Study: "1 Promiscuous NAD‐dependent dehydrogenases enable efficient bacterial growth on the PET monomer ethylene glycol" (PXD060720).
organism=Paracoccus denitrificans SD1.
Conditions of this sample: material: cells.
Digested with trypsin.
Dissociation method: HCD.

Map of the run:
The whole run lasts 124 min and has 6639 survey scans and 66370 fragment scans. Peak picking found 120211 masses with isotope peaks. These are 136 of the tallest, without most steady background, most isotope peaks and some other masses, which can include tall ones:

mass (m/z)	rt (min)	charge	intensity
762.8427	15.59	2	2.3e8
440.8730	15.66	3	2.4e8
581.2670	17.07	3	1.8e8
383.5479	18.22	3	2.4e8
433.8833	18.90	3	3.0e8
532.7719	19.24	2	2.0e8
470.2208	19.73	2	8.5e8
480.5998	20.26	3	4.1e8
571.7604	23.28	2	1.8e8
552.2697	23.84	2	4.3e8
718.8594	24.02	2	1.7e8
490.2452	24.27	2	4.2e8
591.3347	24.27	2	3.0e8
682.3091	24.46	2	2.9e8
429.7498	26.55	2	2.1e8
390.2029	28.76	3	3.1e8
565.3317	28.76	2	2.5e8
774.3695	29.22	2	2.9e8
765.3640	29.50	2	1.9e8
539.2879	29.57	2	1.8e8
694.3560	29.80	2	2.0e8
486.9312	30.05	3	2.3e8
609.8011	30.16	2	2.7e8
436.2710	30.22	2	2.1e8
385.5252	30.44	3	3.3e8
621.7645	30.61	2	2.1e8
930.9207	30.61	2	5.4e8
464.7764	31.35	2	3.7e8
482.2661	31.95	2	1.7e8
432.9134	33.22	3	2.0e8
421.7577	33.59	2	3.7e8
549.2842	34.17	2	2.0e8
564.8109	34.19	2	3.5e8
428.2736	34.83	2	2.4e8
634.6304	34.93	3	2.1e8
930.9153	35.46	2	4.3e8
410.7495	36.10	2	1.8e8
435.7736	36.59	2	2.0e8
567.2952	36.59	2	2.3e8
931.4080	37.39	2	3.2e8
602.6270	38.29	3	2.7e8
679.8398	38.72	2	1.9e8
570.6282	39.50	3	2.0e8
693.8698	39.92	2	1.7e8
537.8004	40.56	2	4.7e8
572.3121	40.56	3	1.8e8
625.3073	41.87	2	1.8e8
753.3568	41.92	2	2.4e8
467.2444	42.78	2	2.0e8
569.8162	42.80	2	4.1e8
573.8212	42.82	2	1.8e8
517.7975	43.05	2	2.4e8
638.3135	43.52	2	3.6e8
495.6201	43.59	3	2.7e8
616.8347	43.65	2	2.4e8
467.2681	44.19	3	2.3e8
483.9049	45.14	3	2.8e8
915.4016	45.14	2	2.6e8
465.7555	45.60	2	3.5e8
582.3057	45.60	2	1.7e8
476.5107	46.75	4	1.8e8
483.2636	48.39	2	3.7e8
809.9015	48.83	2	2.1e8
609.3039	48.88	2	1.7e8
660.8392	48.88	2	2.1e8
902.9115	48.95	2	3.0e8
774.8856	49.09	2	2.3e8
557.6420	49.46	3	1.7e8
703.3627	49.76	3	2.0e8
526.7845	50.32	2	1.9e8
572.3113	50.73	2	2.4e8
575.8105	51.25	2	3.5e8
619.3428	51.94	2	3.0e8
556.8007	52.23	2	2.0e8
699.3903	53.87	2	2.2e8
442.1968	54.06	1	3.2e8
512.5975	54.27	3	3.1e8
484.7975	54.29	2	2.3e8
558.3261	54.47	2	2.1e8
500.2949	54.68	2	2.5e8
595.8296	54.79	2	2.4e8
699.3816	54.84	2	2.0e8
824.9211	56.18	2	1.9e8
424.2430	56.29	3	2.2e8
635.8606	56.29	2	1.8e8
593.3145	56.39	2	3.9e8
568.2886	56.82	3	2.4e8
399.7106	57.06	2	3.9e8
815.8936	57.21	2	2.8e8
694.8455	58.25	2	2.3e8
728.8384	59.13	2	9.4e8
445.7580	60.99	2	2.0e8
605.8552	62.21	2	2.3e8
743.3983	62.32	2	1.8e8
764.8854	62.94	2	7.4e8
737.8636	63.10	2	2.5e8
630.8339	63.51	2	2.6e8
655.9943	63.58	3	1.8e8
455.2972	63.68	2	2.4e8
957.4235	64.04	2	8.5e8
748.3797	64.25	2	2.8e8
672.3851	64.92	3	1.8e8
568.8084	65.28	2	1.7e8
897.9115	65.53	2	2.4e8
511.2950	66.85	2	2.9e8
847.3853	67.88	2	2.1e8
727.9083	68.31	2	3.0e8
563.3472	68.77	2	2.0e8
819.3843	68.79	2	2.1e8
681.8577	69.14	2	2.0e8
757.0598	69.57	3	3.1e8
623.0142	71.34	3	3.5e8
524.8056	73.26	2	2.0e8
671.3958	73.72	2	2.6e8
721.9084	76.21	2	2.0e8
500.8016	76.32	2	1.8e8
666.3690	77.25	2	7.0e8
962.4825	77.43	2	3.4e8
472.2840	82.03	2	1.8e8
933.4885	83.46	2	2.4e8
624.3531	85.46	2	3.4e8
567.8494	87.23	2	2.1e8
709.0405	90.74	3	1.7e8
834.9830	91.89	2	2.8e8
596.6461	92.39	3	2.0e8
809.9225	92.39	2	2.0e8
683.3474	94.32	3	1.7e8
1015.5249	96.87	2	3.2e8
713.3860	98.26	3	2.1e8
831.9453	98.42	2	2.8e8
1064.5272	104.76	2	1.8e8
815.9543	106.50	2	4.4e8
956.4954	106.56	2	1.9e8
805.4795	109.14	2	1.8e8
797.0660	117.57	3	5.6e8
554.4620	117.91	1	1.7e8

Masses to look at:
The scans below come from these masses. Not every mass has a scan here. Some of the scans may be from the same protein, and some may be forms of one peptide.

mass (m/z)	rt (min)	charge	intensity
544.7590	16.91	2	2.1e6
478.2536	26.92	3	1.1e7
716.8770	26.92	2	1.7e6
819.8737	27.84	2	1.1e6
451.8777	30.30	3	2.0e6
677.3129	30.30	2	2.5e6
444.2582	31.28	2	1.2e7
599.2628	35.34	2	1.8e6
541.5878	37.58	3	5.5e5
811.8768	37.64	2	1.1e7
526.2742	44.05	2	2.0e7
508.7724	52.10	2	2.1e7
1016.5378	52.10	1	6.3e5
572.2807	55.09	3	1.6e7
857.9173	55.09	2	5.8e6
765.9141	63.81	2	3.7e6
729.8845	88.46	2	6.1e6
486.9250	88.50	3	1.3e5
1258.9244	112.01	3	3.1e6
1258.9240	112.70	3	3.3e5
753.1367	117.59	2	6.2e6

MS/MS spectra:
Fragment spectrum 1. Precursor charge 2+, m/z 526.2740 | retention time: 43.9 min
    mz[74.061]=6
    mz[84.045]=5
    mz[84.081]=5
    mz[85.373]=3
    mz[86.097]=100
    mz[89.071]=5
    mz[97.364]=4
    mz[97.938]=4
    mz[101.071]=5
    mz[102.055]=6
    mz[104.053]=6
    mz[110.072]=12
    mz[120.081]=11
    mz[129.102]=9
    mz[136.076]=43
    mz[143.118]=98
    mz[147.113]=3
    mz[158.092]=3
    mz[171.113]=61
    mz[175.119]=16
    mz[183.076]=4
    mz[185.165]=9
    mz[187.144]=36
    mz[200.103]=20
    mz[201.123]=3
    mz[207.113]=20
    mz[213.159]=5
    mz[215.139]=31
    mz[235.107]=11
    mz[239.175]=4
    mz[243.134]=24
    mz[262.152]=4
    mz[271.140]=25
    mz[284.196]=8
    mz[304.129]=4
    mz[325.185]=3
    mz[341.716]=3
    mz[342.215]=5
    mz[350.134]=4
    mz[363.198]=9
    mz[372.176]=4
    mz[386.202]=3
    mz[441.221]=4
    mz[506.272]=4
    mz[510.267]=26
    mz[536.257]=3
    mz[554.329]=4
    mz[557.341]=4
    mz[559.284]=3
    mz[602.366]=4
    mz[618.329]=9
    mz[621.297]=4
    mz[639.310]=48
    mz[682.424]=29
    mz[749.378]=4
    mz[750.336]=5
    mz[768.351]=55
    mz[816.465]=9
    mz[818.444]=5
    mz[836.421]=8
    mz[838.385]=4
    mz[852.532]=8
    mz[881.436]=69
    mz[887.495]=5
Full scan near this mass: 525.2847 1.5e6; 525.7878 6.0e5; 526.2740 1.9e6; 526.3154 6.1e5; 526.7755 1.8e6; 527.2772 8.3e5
Peak identities: 175.119 y1+ +R; 262.152 y2+ +S; 363.198 y3+ +T; 510.267 y4+ +F; 639.310 y5+ +E; 768.351 y6+ +E; 881.436 y7+ +L; 441.221 y7++; 171.113 b2+ +AV; 284.196 b3+ +L; 158.092 y1-NH3+; 621.297 y5-H2O+; 750.336 y6-H2O+; 143.118 a2+; 185.165 int. VL-CO; 213.159 int. VL; 215.139 int. LE-CO; 243.134 int. LE; 372.176 int. LEE; 74.061 T immonium; 84.045 E-H2O immonium; 86.097 L/I immonium; 102.055 E immonium; 120.081 F immonium
Top hit: AVLEEFTSR
Confidence in the match: very high
Protein: Proline--tRNA ligase (proS, A1B1L0)

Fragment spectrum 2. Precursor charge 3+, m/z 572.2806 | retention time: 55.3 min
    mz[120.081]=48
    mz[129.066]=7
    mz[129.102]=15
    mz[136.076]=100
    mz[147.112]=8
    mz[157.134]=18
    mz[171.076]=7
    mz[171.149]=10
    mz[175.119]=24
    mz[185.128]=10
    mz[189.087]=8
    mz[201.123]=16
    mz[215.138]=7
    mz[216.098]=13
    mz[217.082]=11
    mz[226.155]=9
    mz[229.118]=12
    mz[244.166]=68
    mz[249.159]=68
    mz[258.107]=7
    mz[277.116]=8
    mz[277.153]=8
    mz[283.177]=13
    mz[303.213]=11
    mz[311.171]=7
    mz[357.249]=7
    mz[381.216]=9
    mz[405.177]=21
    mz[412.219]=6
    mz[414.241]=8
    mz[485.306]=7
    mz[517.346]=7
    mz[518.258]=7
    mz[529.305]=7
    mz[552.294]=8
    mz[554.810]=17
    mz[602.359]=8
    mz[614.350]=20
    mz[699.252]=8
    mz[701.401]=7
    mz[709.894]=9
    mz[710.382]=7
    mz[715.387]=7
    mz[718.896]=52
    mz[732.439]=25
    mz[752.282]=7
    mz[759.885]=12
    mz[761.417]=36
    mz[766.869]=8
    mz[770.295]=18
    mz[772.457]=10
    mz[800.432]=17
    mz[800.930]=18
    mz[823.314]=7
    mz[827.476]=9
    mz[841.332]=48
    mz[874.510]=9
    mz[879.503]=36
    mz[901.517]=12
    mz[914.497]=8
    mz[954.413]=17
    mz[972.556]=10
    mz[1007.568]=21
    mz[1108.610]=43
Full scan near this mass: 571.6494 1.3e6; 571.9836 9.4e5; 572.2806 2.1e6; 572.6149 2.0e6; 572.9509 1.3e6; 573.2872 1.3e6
Peak identities: 147.112 y1+ +K; 244.166 y2+ +P; 357.249 y3+ +I; 485.306 y4+ +Q; 614.350 y5+ +E; 761.417 y6+ +F; 381.216 y6++; 874.510 y7+ +L; 217.082 b2+ +TD; 699.252 b6+; 770.295 b7+ +A; 841.332 b8+ +A; 954.413 b9+ +L; 129.102 y1-H2O+; 226.155 y2-H2O+; 752.282 b7-H2O+; 823.314 b8-H2O+; 189.087 a2+; 258.107 int. DAA; 405.177 int. FEQ; 518.258 int. LFEQ; 120.081 F immonium
Top hit: TDETHDAALFEQIPK
Confidence in the match: very high
Protein: Proline--tRNA ligase (proS, A1B1L0)

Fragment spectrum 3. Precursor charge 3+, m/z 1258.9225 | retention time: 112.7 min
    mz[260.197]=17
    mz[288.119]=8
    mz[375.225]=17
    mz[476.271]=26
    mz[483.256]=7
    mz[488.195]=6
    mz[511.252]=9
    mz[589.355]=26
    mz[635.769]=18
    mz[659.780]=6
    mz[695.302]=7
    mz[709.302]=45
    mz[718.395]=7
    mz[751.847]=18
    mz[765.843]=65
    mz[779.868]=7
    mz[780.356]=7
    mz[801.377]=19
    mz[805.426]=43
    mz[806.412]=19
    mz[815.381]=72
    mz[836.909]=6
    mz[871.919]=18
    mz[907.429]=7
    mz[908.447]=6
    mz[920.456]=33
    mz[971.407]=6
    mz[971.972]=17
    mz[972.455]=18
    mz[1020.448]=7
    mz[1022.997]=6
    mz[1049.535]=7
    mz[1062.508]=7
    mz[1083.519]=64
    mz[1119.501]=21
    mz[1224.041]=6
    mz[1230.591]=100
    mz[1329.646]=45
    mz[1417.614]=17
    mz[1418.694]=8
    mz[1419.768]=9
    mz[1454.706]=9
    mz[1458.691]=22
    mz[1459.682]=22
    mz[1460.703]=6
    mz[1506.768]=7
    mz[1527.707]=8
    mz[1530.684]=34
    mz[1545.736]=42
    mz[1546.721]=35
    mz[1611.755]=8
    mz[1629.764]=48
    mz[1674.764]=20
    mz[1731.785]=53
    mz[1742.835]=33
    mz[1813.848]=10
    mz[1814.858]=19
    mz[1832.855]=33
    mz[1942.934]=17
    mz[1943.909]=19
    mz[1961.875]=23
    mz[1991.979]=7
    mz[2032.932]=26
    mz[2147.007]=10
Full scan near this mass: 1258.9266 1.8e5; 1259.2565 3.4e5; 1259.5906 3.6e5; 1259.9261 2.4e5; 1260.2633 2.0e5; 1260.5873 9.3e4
Peak identities: 260.197 y2+ +LK; 375.225 y3+ +D; 476.271 y4+ +T; 589.355 y5+ +I; 718.395 y6+ +E; 805.426 y7+ +S; 920.456 y8+ +D; 1083.519 y9+ +Y; 1230.591 y10+ +F; 1329.646 y11+ +V; 1458.691 y12+ +E; 1545.736 y13+ +S; 1674.764 y14+ +E; 1731.785 y15+ +G; 1832.855 y16+ +T; 1961.875 y17+ +E; 2032.932 y18+ +A; 511.252 b6+; 635.769 b13++; 1417.614 b14+ +F; 709.302 b14++; 1530.684 b15+ +L; 765.843 b15++; 1629.764 b16+ +V; 815.381 b16++; 1742.835 b17+ +L; 871.919 b17++; 1813.848 b18+ +A; 907.429 b18++; 1942.934 b19+ +E; 971.972 b19++; 1814.858 b34++; 1527.707 y13-H2O+; 1943.909 y17-H2O+; 972.455 y17-H2O++; 1611.755 b16-H2O+; 483.256 a6+; 288.119 int. ETG; 1459.682 y12+ 13C
Top hit: ADGGPIGGDYTHEFLVLAETGESEVFYDSEITDLK
Confidence in the match: very high
Protein: Proline--tRNA ligase (proS, A1B1L0)

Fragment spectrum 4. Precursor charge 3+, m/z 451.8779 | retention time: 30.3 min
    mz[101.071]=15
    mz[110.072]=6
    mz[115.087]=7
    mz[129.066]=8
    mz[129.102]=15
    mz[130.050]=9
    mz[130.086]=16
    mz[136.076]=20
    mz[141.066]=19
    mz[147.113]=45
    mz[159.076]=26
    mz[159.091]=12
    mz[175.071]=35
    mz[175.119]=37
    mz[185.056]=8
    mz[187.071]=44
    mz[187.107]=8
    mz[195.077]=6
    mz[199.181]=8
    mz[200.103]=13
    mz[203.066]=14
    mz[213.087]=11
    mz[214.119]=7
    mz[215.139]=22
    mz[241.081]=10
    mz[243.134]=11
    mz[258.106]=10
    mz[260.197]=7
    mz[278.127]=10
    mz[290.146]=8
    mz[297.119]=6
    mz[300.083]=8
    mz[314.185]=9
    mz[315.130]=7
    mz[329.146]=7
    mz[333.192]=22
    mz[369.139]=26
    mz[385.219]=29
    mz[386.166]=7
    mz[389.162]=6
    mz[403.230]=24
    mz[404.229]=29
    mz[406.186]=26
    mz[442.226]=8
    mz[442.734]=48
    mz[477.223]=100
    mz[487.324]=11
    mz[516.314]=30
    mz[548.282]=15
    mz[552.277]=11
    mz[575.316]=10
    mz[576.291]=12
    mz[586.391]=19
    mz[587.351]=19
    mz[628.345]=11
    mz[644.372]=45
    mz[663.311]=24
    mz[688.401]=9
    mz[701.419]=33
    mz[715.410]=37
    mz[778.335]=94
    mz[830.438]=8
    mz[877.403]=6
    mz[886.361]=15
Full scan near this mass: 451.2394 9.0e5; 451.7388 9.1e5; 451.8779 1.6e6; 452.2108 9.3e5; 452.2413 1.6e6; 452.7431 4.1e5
Peak identities: 175.119 y1+ +R; 278.127 y2+ +C; 406.186 y3+ +Q; 477.223 y4+ +A; 576.291 y5+ +V; 385.219 b3+ +RID; 548.282 b4+ +Y; 663.311 b5+ +D; 778.335 b6+ +D; 877.403 b7+ +V; 389.162 y3-NH3+; 101.071 Q immonium; 136.076 Y immonium
Top hit: RIDYDDVAQCR
Confidence in the match: high
Protein: Proline--tRNA ligase (proS, A1B1L0)

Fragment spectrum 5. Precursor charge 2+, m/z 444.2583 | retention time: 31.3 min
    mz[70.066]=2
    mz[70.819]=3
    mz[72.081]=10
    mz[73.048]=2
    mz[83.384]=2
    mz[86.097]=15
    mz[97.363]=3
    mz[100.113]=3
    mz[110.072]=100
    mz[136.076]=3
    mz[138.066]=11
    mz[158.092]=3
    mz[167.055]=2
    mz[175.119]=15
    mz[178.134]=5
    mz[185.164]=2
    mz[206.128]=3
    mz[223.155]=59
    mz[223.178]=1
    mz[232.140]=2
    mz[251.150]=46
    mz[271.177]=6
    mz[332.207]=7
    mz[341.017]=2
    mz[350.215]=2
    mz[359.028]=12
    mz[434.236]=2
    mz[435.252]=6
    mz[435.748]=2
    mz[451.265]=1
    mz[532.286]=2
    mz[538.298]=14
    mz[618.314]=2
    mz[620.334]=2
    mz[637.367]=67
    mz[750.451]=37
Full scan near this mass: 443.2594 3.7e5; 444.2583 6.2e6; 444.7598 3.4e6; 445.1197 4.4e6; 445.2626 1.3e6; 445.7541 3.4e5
Peak identities: 175.119 y1+ +R; 451.265 y3+ +YL; 538.298 y4+ +S; 637.367 y5+ +V; 750.451 y6+ +L; 251.150 b2+ +HL; 350.215 b3+ +V; 158.092 y1-NH3+; 271.177 y2-NH3+; 434.236 y3-NH3+; 620.334 y5-NH3+; 332.207 b3-H2O+; 223.155 a2+; 435.252 p-H2O++; 435.748 p-NH3++; 72.081 V immonium; 86.097 L/I immonium; 110.072 H immonium; 136.076 Y immonium
Top hit: HLVSYLR
Confidence in the match: very high
Protein: Proline--tRNA ligase (proS, A1B1L0)

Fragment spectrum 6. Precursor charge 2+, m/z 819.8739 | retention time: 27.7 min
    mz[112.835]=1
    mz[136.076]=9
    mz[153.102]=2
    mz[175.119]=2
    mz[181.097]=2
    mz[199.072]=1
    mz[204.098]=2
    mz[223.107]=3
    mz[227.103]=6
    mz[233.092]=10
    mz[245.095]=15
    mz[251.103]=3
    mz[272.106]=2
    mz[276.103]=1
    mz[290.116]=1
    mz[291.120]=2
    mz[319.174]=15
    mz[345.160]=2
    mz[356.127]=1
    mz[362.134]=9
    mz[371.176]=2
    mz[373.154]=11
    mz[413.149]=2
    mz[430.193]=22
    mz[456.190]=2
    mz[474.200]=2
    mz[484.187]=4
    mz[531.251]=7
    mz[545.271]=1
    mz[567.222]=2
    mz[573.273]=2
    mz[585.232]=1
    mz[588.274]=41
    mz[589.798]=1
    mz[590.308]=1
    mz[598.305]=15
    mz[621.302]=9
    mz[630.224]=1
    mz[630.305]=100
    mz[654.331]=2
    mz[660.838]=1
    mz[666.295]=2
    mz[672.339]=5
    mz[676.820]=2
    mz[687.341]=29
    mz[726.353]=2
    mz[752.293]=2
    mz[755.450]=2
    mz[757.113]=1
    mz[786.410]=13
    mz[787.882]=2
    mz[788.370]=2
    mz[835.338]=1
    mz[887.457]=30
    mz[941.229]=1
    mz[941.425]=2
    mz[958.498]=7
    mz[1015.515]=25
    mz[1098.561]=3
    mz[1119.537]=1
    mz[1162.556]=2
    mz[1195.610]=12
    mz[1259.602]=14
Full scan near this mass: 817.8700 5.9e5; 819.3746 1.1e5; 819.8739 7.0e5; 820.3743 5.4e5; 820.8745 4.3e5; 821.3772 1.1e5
Peak identities: 175.119 y1+ +R; 319.174 y3+ +GS; 531.251 y5+ +PD; 588.274 y6+ +G; 687.341 y7+ +V; 786.410 y8+ +V; 887.457 y9+ +T; 958.498 y10+ +A; 1015.515 y11+ +G; 1162.556 y12+ +M(ox); 1259.602 y13+ +P; 630.305 y13++; 251.103 b2+ +YS; 752.293 b7+; 1195.610 y13-CH4SO+; 598.305 y13-CH4SO++; 621.302 y13-H2O++; 233.092 b2-H2O+; 362.134 b3-H2O+; 223.107 a2+; 227.103 int. EP; 245.095 int. PM(ox); 276.103 int. M(ox)GA; 373.154 int. PM(ox)GA; 474.200 int. PM(ox)GAT; 573.273 int. PM(ox)GATV; 136.076 Y immonium
Top hit: YSEPM(ox)GATVVGPDGSR
Confidence in the match: very high
Protein: Proline--tRNA ligase (proS, A1B1L0)

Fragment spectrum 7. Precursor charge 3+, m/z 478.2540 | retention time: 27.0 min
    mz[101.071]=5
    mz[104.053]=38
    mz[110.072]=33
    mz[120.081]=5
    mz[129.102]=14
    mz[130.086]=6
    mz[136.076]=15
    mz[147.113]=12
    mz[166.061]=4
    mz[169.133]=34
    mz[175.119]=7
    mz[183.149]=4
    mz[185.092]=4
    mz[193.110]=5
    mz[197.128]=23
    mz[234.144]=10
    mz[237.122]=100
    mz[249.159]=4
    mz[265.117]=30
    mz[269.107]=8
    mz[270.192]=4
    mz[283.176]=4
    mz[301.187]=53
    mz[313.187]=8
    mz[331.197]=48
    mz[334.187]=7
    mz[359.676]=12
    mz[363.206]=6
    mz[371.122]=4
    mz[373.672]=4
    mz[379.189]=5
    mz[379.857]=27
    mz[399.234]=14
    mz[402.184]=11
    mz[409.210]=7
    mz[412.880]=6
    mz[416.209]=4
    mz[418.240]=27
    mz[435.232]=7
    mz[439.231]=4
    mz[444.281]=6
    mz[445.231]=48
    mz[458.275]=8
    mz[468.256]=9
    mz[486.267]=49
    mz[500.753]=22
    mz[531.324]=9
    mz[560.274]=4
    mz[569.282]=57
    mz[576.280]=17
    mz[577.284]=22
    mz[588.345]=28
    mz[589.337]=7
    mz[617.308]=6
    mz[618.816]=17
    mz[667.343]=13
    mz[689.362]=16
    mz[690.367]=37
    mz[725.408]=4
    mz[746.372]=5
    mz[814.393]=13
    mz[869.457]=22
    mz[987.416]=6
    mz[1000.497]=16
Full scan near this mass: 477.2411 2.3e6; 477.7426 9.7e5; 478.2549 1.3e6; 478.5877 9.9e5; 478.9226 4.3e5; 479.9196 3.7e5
Peak identities: 175.119 y1+ +R; 418.240 y4+ +GVS; 531.324 y5+ +I; 588.345 y6+ +G; 725.408 y7+ +H; 363.206 y7++; 869.457 y9+ +GS; 435.232 y9++; 1000.497 y10+ +M; 500.753 y10++; 569.282 y11++ +H; 379.857 y11+++; 618.816 y12++ +V; 412.880 y12+++; 667.343 y13++ +P; 445.231 y13+++; 197.128 b2+ +VP; 560.274 y11-H2O++; 169.133 a2+; 334.187 int. PVH; 104.053 M immonium; 110.072 H immonium
Top hit: VPVHMGSHGIGVSR
Confidence in the match: very high
Protein: Proline--tRNA ligase (proS, A1B1L0)

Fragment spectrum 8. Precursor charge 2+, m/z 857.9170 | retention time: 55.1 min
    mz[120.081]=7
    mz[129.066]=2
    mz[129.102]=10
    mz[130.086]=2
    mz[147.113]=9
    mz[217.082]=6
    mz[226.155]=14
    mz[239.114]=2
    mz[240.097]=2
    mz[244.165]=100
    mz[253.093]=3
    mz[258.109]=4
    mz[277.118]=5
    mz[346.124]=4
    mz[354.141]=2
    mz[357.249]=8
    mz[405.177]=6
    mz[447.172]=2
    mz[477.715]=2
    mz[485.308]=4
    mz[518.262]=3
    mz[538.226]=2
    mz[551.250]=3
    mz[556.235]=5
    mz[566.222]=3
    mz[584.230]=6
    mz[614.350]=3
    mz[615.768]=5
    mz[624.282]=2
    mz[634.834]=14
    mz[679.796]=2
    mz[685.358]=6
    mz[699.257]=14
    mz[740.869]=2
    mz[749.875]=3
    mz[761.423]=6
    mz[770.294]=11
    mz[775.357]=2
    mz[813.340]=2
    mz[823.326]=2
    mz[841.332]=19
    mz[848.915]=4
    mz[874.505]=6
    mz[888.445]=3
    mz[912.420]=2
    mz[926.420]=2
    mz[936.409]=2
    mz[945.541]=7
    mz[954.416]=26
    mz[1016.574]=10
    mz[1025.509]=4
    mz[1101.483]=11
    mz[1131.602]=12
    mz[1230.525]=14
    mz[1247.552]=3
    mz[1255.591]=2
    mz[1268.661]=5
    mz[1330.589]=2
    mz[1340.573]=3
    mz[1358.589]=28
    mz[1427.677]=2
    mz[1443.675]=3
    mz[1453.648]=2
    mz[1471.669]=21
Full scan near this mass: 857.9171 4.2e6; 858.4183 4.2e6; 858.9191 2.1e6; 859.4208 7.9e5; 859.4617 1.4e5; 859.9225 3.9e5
The same neutral mass as scan 2, at another charge and at about the same time. Shared peaks include scan 2's b9+, y1+, y2+, y3+, y4+, y5+, y6+ and y7+.
Peak identities: 147.113 y1+ +K; 244.165 y2+ +P; 357.249 y3+ +I; 485.308 y4+ +Q; 614.350 y5+ +E; 761.423 y6+ +F; 874.505 y7+ +L; 945.541 y8+ +A; 1016.574 y9+ +A; 1131.602 y10+ +D; 1268.661 y11+ +H; 634.834 y11++; 685.358 y12++ +T; 749.875 y13++ +E; 217.082 b2+ +TD; 346.124 b3+ +E; 447.172 b4+ +T; 584.230 b5+ +H; 699.257 b6+ +D; 770.294 b7+ +A; 841.332 b8+ +A; 954.416 b9+ +L; 477.715 b9++; 1101.483 b10+ +F; 551.250 b10++; 1230.525 b11+ +E; 615.768 b11++; 1358.589 b12+ +Q; 679.796 b12++; 1471.669 b13+ +I; 129.102 y1-H2O+; 130.086 y1-NH3+; 226.155 y2-H2O+; 740.869 y13-H2O++; 566.222 b5-H2O+; 823.326 b8-H2O+; 936.409 b9-H2O+; 1340.573 b12-H2O+; 1453.648 b13-H2O+; 556.235 a5+; 813.340 a8+; 926.420 a9+; 1330.589 a12+; 1443.675 a13+; 848.915 p-H2O++; 239.114 int. TH; 240.097 int. EQ-H2O; 253.093 int. HD; 258.109 int. EQ; 277.118 int. FE; 354.141 int. THD; 405.177 int. FEQ; 518.262 int. LFEQ; 120.081 F immonium
Top hit: TDETHDAALFEQIPK
Confidence in the match: very high
Protein: Proline--tRNA ligase (proS, A1B1L0)

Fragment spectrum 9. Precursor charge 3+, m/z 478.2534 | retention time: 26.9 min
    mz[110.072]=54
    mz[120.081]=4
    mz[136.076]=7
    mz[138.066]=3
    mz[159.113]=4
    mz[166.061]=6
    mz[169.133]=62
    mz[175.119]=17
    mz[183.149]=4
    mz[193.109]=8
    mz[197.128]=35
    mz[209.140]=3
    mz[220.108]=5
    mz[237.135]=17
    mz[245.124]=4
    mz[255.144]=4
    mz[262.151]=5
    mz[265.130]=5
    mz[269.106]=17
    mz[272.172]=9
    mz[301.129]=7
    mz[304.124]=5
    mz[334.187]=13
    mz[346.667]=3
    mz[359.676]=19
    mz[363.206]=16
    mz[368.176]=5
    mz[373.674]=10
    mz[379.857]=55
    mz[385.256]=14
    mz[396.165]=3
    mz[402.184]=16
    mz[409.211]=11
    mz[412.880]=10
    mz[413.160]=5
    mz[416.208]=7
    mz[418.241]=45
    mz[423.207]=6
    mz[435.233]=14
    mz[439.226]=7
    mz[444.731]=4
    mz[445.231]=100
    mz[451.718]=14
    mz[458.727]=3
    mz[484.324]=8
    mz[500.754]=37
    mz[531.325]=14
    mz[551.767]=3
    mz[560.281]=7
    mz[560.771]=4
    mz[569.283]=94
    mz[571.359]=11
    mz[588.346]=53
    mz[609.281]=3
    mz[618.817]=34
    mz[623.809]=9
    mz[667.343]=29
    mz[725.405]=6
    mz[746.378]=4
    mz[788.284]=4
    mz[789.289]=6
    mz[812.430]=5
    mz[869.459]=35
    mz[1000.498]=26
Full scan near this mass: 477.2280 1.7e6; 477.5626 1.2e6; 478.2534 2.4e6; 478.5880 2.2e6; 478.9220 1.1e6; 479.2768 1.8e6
Same precursor as scan 7 and at about the same time. The peaks in common include scan 7's y10+, y10++, y11++, y11+++, y12++, y12+++, y13++ and y13+++.
Peak identities: 175.119 y1+ +R; 262.151 y2+ +S; 418.241 y4+ +GV; 531.325 y5+ +I; 588.346 y6+ +G; 725.405 y7+ +H; 363.206 y7++; 812.430 y8+ +S; 869.459 y9+ +G; 435.233 y9++; 1000.498 y10+ +M; 500.754 y10++; 569.283 y11++ +H; 379.857 y11+++; 618.817 y12++ +V; 412.880 y12+++; 667.343 y13++ +P; 445.231 y13+++; 197.128 b2+ +VP; 423.207 b8++; 451.718 b9++ +G; 245.124 y2-NH3+; 560.281 y11-H2O++; 560.771 y11-NH3++; 169.133 a2+; 209.140 int. VH-CO; 237.135 int. VH; 269.106 int. HM; 334.187 int. PVH; 368.176 int. VHM; 413.160 int. HMGS; 609.281 int. PVHMGS; 110.072 H immonium
Top hit: VPVHMGSHGIGVSR
Confidence in the match: very high
Protein: Proline--tRNA ligase (proS, A1B1L0)
Looks chimeric with: HYEQDDASVLPR (3+, m/z 477.23): 272.172 y2+; 301.129 b2+; 385.256 y3+; 484.324 y4+; 571.359 y5+; 788.284 b6+

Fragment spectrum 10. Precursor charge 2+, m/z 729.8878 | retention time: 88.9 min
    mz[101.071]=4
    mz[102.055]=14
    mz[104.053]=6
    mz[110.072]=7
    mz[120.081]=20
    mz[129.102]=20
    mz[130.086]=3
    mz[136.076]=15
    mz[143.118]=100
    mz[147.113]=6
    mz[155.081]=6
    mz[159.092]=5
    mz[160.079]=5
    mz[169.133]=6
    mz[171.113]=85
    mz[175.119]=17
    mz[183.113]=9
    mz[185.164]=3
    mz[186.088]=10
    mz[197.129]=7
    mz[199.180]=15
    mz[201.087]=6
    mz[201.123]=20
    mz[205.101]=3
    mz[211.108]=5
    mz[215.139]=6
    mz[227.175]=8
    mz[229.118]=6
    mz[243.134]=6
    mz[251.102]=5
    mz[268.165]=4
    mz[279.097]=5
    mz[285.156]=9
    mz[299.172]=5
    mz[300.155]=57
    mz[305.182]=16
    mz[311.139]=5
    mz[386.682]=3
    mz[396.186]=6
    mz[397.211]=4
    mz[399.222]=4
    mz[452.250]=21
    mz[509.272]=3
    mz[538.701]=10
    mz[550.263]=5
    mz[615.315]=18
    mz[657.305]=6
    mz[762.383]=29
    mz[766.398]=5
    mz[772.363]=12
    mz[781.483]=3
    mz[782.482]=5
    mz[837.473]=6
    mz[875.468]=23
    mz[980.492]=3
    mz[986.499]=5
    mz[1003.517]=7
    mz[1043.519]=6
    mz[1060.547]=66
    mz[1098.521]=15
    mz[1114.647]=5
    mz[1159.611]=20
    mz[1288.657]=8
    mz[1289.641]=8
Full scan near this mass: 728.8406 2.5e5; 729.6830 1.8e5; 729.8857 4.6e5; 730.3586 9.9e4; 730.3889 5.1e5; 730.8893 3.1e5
Peak identities: 147.113 y1+ +K; 305.182 y3+ +GT; 452.250 y4+ +F; 615.315 y5+ +Y; 762.383 y6+ +F; 875.468 y7+ +I; 1003.517 y8+ +Q; 1060.547 y9+ +G; 1159.611 y10+ +V; 1288.657 y11+ +E; 171.113 b2+ +GI; 300.155 b3+ +E; 399.222 b4+ +V; 129.102 y1-H2O+; 130.086 y1-NH3+; 986.499 y8-NH3+; 1043.519 y9-NH3+; 143.118 a2+; 186.088 int. GQ; 201.123 int. EV-CO; 211.108 int. EV-H2O; 215.139 int. IE-CO; 229.118 int. EV; 243.134 int. IE; 285.156 int. VGQ; 299.172 int. GQI; 311.139 int. FY; 101.071 Q immonium; 102.055 E immonium; 120.081 F immonium; 136.076 Y immonium
Top hit: GIEVGQIFYFGTK
Confidence in the match: very high
Protein: Proline--tRNA ligase (proS, A1B1L0)

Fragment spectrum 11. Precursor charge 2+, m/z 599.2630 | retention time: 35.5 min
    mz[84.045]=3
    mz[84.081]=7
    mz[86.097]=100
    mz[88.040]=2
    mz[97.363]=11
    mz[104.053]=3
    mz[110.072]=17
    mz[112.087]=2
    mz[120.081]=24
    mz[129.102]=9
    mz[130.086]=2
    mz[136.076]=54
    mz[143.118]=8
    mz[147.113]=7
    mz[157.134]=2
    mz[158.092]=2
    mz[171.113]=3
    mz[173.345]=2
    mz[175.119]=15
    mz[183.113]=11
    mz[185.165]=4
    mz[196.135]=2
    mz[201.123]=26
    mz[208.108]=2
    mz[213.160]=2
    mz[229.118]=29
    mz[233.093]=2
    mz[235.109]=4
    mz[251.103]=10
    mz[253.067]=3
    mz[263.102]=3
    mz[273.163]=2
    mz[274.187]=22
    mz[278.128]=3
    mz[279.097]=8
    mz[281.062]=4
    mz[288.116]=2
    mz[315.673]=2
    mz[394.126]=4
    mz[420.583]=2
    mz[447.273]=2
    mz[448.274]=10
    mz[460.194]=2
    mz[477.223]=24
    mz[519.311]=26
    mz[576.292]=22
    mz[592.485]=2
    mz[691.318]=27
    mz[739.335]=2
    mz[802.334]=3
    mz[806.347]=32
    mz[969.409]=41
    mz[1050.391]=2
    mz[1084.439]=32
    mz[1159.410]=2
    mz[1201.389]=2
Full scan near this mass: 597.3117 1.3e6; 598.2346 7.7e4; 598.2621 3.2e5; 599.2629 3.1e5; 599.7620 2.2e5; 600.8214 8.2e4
Against scan 4, this peptide measures about 156.10 Da lighter. Recurring here: scan 4's y1+, y2+, y4+ and y5+. Moved by the same mass: scan 4's b3+ to 229.118 (b2+ here).
Peak identities: 175.119 y1+ +R; 278.128 y2+ +C; 477.223 y4+ +AQ; 576.292 y5+ +V; 691.318 y6+ +D; 806.347 y7+ +D; 969.409 y8+ +Y; 1084.439 y9+ +D; 229.118 b2+ +ID; 158.092 y1-NH3+; 460.194 y4-NH3+; 201.123 a2+; 143.118 int. VA-CO; 171.113 int. VA; 251.103 int. DY-CO; 279.097 int. DY; 394.126 int. DYD; 84.045 Q-NH3 immonium; 86.097 L/I immonium; 88.040 D immonium; 112.087 R-NH3 immonium; 136.076 Y immonium
Top hit: IDYDDVAQCR
Confidence in the match: high
Protein: Proline--tRNA ligase (proS, A1B1L0)

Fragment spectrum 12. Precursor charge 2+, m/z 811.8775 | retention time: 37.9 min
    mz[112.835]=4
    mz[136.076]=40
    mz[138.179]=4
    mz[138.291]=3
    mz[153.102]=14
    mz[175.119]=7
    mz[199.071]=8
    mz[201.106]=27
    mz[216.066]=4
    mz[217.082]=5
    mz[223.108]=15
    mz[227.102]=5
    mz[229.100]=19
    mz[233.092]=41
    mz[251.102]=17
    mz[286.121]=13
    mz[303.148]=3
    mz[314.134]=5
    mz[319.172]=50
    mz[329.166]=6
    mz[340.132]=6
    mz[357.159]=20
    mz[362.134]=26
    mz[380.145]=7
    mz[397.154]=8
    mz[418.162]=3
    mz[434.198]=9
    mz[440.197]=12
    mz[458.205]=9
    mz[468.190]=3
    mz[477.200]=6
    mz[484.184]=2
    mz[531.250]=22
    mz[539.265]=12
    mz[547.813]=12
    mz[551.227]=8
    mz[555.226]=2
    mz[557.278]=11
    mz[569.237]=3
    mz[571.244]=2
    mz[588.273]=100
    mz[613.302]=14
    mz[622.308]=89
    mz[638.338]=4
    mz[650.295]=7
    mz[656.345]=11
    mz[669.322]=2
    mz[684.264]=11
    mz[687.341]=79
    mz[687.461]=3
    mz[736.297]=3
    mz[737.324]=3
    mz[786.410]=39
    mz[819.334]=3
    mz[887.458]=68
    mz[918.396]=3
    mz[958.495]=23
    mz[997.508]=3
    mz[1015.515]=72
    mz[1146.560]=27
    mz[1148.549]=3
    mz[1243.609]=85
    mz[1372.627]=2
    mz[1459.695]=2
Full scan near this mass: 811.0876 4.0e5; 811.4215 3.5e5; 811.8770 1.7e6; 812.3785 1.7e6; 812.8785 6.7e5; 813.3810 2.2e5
Compared with scan 6, the neutral mass is about 15.99 Da lighter. Shared peaks include scan 6's y3+, y5+, y6+, y7+, y8+, y9+, y10+ and y11+. Shifted by that mass, divided by the ion's charge: scan 6's b7+ to 736.297, y12+ to 1146.560, y13+ to 1243.609, y13++ to 622.308.
Peak identities: 175.119 y1+ +R; 319.172 y3+ +GS; 434.198 y4+ +D; 531.250 y5+ +P; 588.273 y6+ +G; 687.341 y7+ +V; 786.410 y8+ +V; 887.458 y9+ +T; 958.495 y10+ +A; 1015.515 y11+ +G; 1146.560 y12+ +M; 1243.609 y13+ +P; 622.308 y13++; 1459.695 y15+ +SE; 251.102 b2+ +YS; 380.145 b3+ +E; 477.200 b4+ +P; 736.297 b7+ +MGA; 571.244 y6-NH3+; 997.508 y11-H2O+; 613.302 y13-H2O++; 233.092 b2-H2O+; 362.134 b3-H2O+; 819.334 b8-H2O+; 918.396 b9-H2O+; 223.108 a2+; 199.071 int. SE-H2O; 201.106 int. PM-CO; 217.082 int. SE; 227.102 int. EP; 229.100 int. PM; 286.121 int. PMG; 314.134 int. SEP; 357.159 int. PMGA; 458.205 int. PMGAT; 557.278 int. PMGATV; 136.076 Y immonium
Top hit: YSEPMGATVVGPDGSR
Confidence in the match: very high
Protein: Proline--tRNA ligase (proS, A1B1L0)

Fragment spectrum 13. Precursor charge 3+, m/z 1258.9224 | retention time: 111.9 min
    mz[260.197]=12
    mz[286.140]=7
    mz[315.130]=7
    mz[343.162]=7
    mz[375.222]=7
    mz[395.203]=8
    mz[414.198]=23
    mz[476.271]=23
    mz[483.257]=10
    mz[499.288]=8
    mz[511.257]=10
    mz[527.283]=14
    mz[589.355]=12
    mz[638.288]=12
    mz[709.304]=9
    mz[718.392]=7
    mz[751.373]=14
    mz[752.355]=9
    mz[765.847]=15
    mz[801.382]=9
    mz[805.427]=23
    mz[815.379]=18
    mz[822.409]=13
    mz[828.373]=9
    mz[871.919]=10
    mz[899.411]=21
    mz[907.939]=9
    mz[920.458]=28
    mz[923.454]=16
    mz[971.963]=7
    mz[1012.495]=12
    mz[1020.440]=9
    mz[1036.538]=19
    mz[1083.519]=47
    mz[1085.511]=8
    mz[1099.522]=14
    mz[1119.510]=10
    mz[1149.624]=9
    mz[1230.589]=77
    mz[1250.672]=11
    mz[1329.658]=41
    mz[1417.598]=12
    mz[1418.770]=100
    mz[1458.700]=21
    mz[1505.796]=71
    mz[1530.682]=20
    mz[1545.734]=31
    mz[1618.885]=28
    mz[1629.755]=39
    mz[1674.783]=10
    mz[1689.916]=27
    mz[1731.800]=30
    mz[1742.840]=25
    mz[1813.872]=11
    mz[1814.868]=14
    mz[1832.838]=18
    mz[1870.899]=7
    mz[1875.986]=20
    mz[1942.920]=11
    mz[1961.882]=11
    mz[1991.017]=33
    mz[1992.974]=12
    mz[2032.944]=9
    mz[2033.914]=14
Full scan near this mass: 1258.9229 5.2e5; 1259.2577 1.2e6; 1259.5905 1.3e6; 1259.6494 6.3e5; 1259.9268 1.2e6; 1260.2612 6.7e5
The same precursor as scan 3. The peaks in common include that scan's y10+, y11+, y12+, y13+, y14+, y15+, y16+ and y17+.
Peak identities: 260.197 y2+ +LK; 375.222 y3+ +D; 476.271 y4+ +T; 589.355 y5+ +I; 718.392 y6+ +E; 805.427 y7+ +S; 920.458 y8+ +D; 1083.519 y9+ +Y; 1230.589 y10+ +F; 1329.658 y11+ +V; 1458.700 y12+ +E; 1545.734 y13+ +S; 1674.783 y14+ +E; 1731.800 y15+ +G; 1832.838 y16+ +T; 1961.882 y17+ +E; 511.257 b6+; 1417.598 b14+; 709.304 b14++; 1530.682 b15+ +L; 765.847 b15++; 1629.755 b16+ +V; 815.379 b16++; 1742.840 b17+ +L; 871.919 b17++; 1813.872 b18+ +A; 1942.920 b19+ +E; 971.963 b19++; 483.257 a6+; 343.162 int. IGGD; 1814.868 b18+ 13C
Top hit: ADGGPIGGDYTHEFLVLAETGESEVFYDSEITDLK
Confidence in the match: very high
Protein: Proline--tRNA ligase (proS, A1B1L0)

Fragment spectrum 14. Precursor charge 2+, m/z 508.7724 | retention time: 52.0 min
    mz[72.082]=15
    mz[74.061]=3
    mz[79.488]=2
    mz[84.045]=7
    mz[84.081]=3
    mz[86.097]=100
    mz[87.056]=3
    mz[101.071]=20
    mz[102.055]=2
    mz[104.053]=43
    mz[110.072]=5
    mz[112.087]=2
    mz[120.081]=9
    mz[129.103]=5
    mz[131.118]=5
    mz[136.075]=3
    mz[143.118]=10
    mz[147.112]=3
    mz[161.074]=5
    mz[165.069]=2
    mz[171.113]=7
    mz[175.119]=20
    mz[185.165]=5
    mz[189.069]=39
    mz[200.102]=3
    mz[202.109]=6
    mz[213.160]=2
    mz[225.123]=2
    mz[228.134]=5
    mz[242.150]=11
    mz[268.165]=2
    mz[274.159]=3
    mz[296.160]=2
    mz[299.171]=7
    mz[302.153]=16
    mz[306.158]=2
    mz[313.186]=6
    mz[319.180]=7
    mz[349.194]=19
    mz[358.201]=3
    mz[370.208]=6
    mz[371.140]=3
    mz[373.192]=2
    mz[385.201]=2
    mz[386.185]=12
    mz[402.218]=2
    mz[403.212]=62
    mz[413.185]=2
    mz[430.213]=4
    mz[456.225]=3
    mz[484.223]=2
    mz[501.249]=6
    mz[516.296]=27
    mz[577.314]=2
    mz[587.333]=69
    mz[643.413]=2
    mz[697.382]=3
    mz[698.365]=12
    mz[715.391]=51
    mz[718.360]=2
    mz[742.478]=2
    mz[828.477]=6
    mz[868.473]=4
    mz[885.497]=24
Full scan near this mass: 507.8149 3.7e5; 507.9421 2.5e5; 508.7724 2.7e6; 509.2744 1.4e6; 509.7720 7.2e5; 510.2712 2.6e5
Peak identities: 175.119 y1+ +R; 306.158 y2+ +M; 403.212 y3+ +P; 516.296 y4+ +I; 587.333 y5+ +A; 715.391 y6+ +Q; 358.201 y6++; 828.477 y7+ +L; 885.497 y8+ +G; 189.069 b2+ +MG; 302.153 b3+ +L; 430.213 b4+ +Q; 501.249 b5+ +A; 385.201 y3-H2O+; 386.185 y3-NH3+; 698.365 y6-NH3+; 868.473 y8-NH3+; 413.185 b4-NH3+; 484.223 b5-NH3+; 161.074 a2+; 274.159 a3+; 402.218 a4+; 143.118 int. GL-CO; 171.113 int. GL; 200.102 int. QA; 242.150 int. LQ; 299.171 int. GLQ; 313.186 int. LQA; 370.208 int. GLQA; 84.045 Q-NH3 immonium; 86.097 L/I immonium; 101.071 Q immonium; 104.053 M immonium; 112.087 R-NH3 immonium
Top hit: MGLQAIPMR
Confidence in the match: very high
Protein: Proline--tRNA ligase (proS, A1B1L0)

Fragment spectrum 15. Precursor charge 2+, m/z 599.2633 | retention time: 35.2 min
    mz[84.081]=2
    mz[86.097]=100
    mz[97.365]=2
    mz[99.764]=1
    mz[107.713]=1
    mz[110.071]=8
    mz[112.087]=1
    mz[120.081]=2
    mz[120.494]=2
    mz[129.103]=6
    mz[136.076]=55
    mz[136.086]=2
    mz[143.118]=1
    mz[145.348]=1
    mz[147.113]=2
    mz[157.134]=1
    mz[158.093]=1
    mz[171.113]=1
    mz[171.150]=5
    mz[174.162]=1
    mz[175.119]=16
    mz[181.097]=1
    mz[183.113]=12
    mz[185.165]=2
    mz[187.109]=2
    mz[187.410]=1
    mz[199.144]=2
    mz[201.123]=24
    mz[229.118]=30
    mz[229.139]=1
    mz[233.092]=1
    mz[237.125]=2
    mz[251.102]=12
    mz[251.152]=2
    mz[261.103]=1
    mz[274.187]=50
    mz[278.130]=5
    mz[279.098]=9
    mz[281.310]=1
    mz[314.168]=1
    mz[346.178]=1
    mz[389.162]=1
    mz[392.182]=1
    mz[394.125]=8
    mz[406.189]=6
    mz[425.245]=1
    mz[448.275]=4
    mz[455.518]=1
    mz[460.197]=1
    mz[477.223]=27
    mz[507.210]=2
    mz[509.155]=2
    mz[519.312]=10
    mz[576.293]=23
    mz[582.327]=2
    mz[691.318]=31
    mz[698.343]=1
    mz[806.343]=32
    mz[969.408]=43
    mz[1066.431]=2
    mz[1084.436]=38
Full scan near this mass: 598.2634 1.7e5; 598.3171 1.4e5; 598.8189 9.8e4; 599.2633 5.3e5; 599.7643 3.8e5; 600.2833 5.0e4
The same precursor as scan 11 and at about the same time. Recurring here: that scan's y1+, y2+, y4+, y5+, y6+, y7+, y8+ and y9+.
Peak identities: 175.119 y1+ +R; 278.130 y2+ +C; 406.189 y3+ +Q; 477.223 y4+ +A; 576.293 y5+ +V; 691.318 y6+ +D; 806.343 y7+ +D; 969.408 y8+ +Y; 1084.436 y9+ +D; 229.118 b2+ +ID; 392.182 b3+ +Y; 507.210 b4+ +D; 158.093 y1-NH3+; 261.103 y2-NH3+; 389.162 y3-NH3+; 460.197 y4-NH3+; 1066.431 y9-H2O+; 201.123 a2+; 143.118 int. VA-CO; 171.113 int. VA; 251.102 int. DY-CO; 279.098 int. DY; 394.125 int. DYD; 509.155 int. DYDD; 86.097 L/I immonium; 112.087 R-NH3 immonium; 136.076 Y immonium
Top hit: IDYDDVAQCR
Confidence in the match: high
Protein: Proline--tRNA ligase (proS, A1B1L0)

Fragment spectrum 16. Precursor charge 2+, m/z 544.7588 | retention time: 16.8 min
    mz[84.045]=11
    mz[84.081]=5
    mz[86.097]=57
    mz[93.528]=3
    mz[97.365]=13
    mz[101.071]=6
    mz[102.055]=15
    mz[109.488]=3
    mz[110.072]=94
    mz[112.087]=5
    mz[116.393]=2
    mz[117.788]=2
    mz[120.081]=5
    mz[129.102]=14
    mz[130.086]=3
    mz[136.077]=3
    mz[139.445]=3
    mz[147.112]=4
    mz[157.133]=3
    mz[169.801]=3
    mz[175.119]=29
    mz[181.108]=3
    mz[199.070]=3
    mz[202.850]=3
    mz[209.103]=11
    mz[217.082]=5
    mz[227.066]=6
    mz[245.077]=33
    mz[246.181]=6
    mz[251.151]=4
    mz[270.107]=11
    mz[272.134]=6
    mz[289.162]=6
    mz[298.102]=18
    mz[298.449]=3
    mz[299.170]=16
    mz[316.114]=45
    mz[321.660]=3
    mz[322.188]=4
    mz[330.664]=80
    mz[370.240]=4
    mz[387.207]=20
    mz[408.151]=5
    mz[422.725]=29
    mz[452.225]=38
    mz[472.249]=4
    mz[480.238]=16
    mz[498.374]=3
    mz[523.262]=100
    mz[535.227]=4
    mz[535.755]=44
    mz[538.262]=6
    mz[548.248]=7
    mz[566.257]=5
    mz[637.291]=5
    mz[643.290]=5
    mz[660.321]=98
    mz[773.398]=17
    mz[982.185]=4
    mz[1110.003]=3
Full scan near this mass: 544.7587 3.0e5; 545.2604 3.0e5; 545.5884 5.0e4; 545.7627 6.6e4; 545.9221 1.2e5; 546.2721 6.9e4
Peak identities: 175.119 y1+ +R; 289.162 y2+ +N; 452.225 y3+ +Y; 523.262 y4+ +A; 660.321 y5+ +H; 330.664 y5++; 773.398 y6+ +L; 387.207 y6++; 422.725 y7++ +A; 480.238 y8++ +D; 245.077 b2+ +ED; 316.114 b3+ +A; 566.257 b5+ +LH; 637.291 b6+ +A; 272.134 y2-NH3+; 643.290 y5-NH3+; 227.066 b2-H2O+; 298.102 b3-H2O+; 548.248 b5-H2O+; 102.055 a1+; 217.082 a2+; 538.262 a5+; 535.755 p-H2O++; 181.108 int. HA-CO; 209.103 int. HA; 251.151 int. LH; 322.188 int. ALH; 84.045 E-H2O immonium; 86.097 L/I immonium; 110.072 H immonium; 112.087 R-NH3 immonium; 136.077 Y immonium
Top hit: EDALHAYNR
Confidence in the match: very high
Protein: Proline--tRNA ligase (proS, A1B1L0)

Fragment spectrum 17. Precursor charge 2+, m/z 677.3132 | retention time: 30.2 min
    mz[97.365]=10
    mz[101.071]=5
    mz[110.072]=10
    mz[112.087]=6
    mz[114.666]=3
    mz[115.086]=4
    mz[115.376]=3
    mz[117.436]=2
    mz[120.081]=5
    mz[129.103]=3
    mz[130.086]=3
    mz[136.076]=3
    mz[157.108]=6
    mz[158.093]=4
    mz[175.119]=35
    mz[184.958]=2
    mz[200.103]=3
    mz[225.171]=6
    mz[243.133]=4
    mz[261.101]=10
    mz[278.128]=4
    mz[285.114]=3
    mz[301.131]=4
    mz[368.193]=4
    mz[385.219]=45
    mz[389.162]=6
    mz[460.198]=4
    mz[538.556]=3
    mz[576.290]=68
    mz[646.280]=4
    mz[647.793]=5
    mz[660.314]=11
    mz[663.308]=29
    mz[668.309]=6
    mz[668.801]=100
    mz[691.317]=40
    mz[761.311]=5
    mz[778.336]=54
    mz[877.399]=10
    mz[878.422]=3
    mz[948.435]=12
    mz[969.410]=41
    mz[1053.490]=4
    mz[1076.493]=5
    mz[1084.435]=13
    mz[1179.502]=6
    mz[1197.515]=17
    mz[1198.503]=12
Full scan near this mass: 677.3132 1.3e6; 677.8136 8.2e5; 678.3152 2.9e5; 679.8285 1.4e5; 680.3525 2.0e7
Same neutral mass as scan 4, in a different charge state and at about the same time. Shared peaks include scan 4's b3+, b5+, b6+, b7+, y1+, y2+ and y5+.
Peak identities: 175.119 y1+ +R; 278.128 y2+ +C; 576.290 y5+ +VAQ; 691.317 y6+ +D; 969.410 y8+ +YD; 1084.435 y9+ +D; 1197.515 y10+ +I; 385.219 b3+ +RID; 663.308 b5+ +YD; 778.336 b6+ +D; 877.399 b7+ +V; 948.435 b8+ +A; 1076.493 b9+ +Q; 1179.502 b10+ +C; 157.108 y1-H2O+; 158.093 y1-NH3+; 261.101 y2-NH3+; 389.162 y3-NH3+; 460.198 y4-NH3+; 368.193 b3-NH3+; 646.280 b5-NH3+; 761.311 b6-NH3+; 668.309 p-H2O++; 668.801 p-NH3++; 200.103 int. AQ; 101.071 Q immonium; 112.087 R-NH3 immonium; 136.076 Y immonium
Top hit: RIDYDDVAQCR
Confidence in the match: high
Protein: Proline--tRNA ligase (proS, A1B1L0)

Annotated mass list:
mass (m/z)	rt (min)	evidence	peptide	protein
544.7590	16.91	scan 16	EDALHAYNR	proS
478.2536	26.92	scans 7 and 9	VPVHMGSHGIGVSR	proS
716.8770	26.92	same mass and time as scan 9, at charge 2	VPVHMGSHGIGVSR	proS
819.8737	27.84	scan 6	YSEPM(ox)GATVVGPDGSR	proS
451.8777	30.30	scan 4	RIDYDDVAQCR	proS
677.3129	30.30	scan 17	RIDYDDVAQCR	proS
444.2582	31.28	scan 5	HLVSYLR	proS
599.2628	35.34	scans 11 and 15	IDYDDVAQCR	proS
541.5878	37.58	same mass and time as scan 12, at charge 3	YSEPMGATVVGPDGSR	proS
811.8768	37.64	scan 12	YSEPMGATVVGPDGSR	proS
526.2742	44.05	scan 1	AVLEEFTSR	proS
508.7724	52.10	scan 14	MGLQAIPMR	proS
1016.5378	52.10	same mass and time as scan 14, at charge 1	MGLQAIPMR	proS
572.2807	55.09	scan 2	TDETHDAALFEQIPK	proS
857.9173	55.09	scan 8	TDETHDAALFEQIPK	proS
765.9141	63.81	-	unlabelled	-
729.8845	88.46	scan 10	GIEVGQIFYFGTK	proS
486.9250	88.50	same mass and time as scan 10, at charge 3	GIEVGQIFYFGTK	proS
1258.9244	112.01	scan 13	ADGGPIGGDYTHEFLVLAETGESEVFYDSEITDLK	proS
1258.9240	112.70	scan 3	ADGGPIGGDYTHEFLVLAETGESEVFYDSEITDLK	proS
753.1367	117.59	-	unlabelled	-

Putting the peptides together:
- Scans 1, 2, 3, 4, 5, 6, 7, 8, 9, 10, 11, 12, 13, 14, 15, 16 and 17: 11 peptides of Proline--tRNA ligase (proS, A1B1L0). These scans cover residues 168-183, 188-231, 236-255, 259-273 and 281-323 of its 450 residues.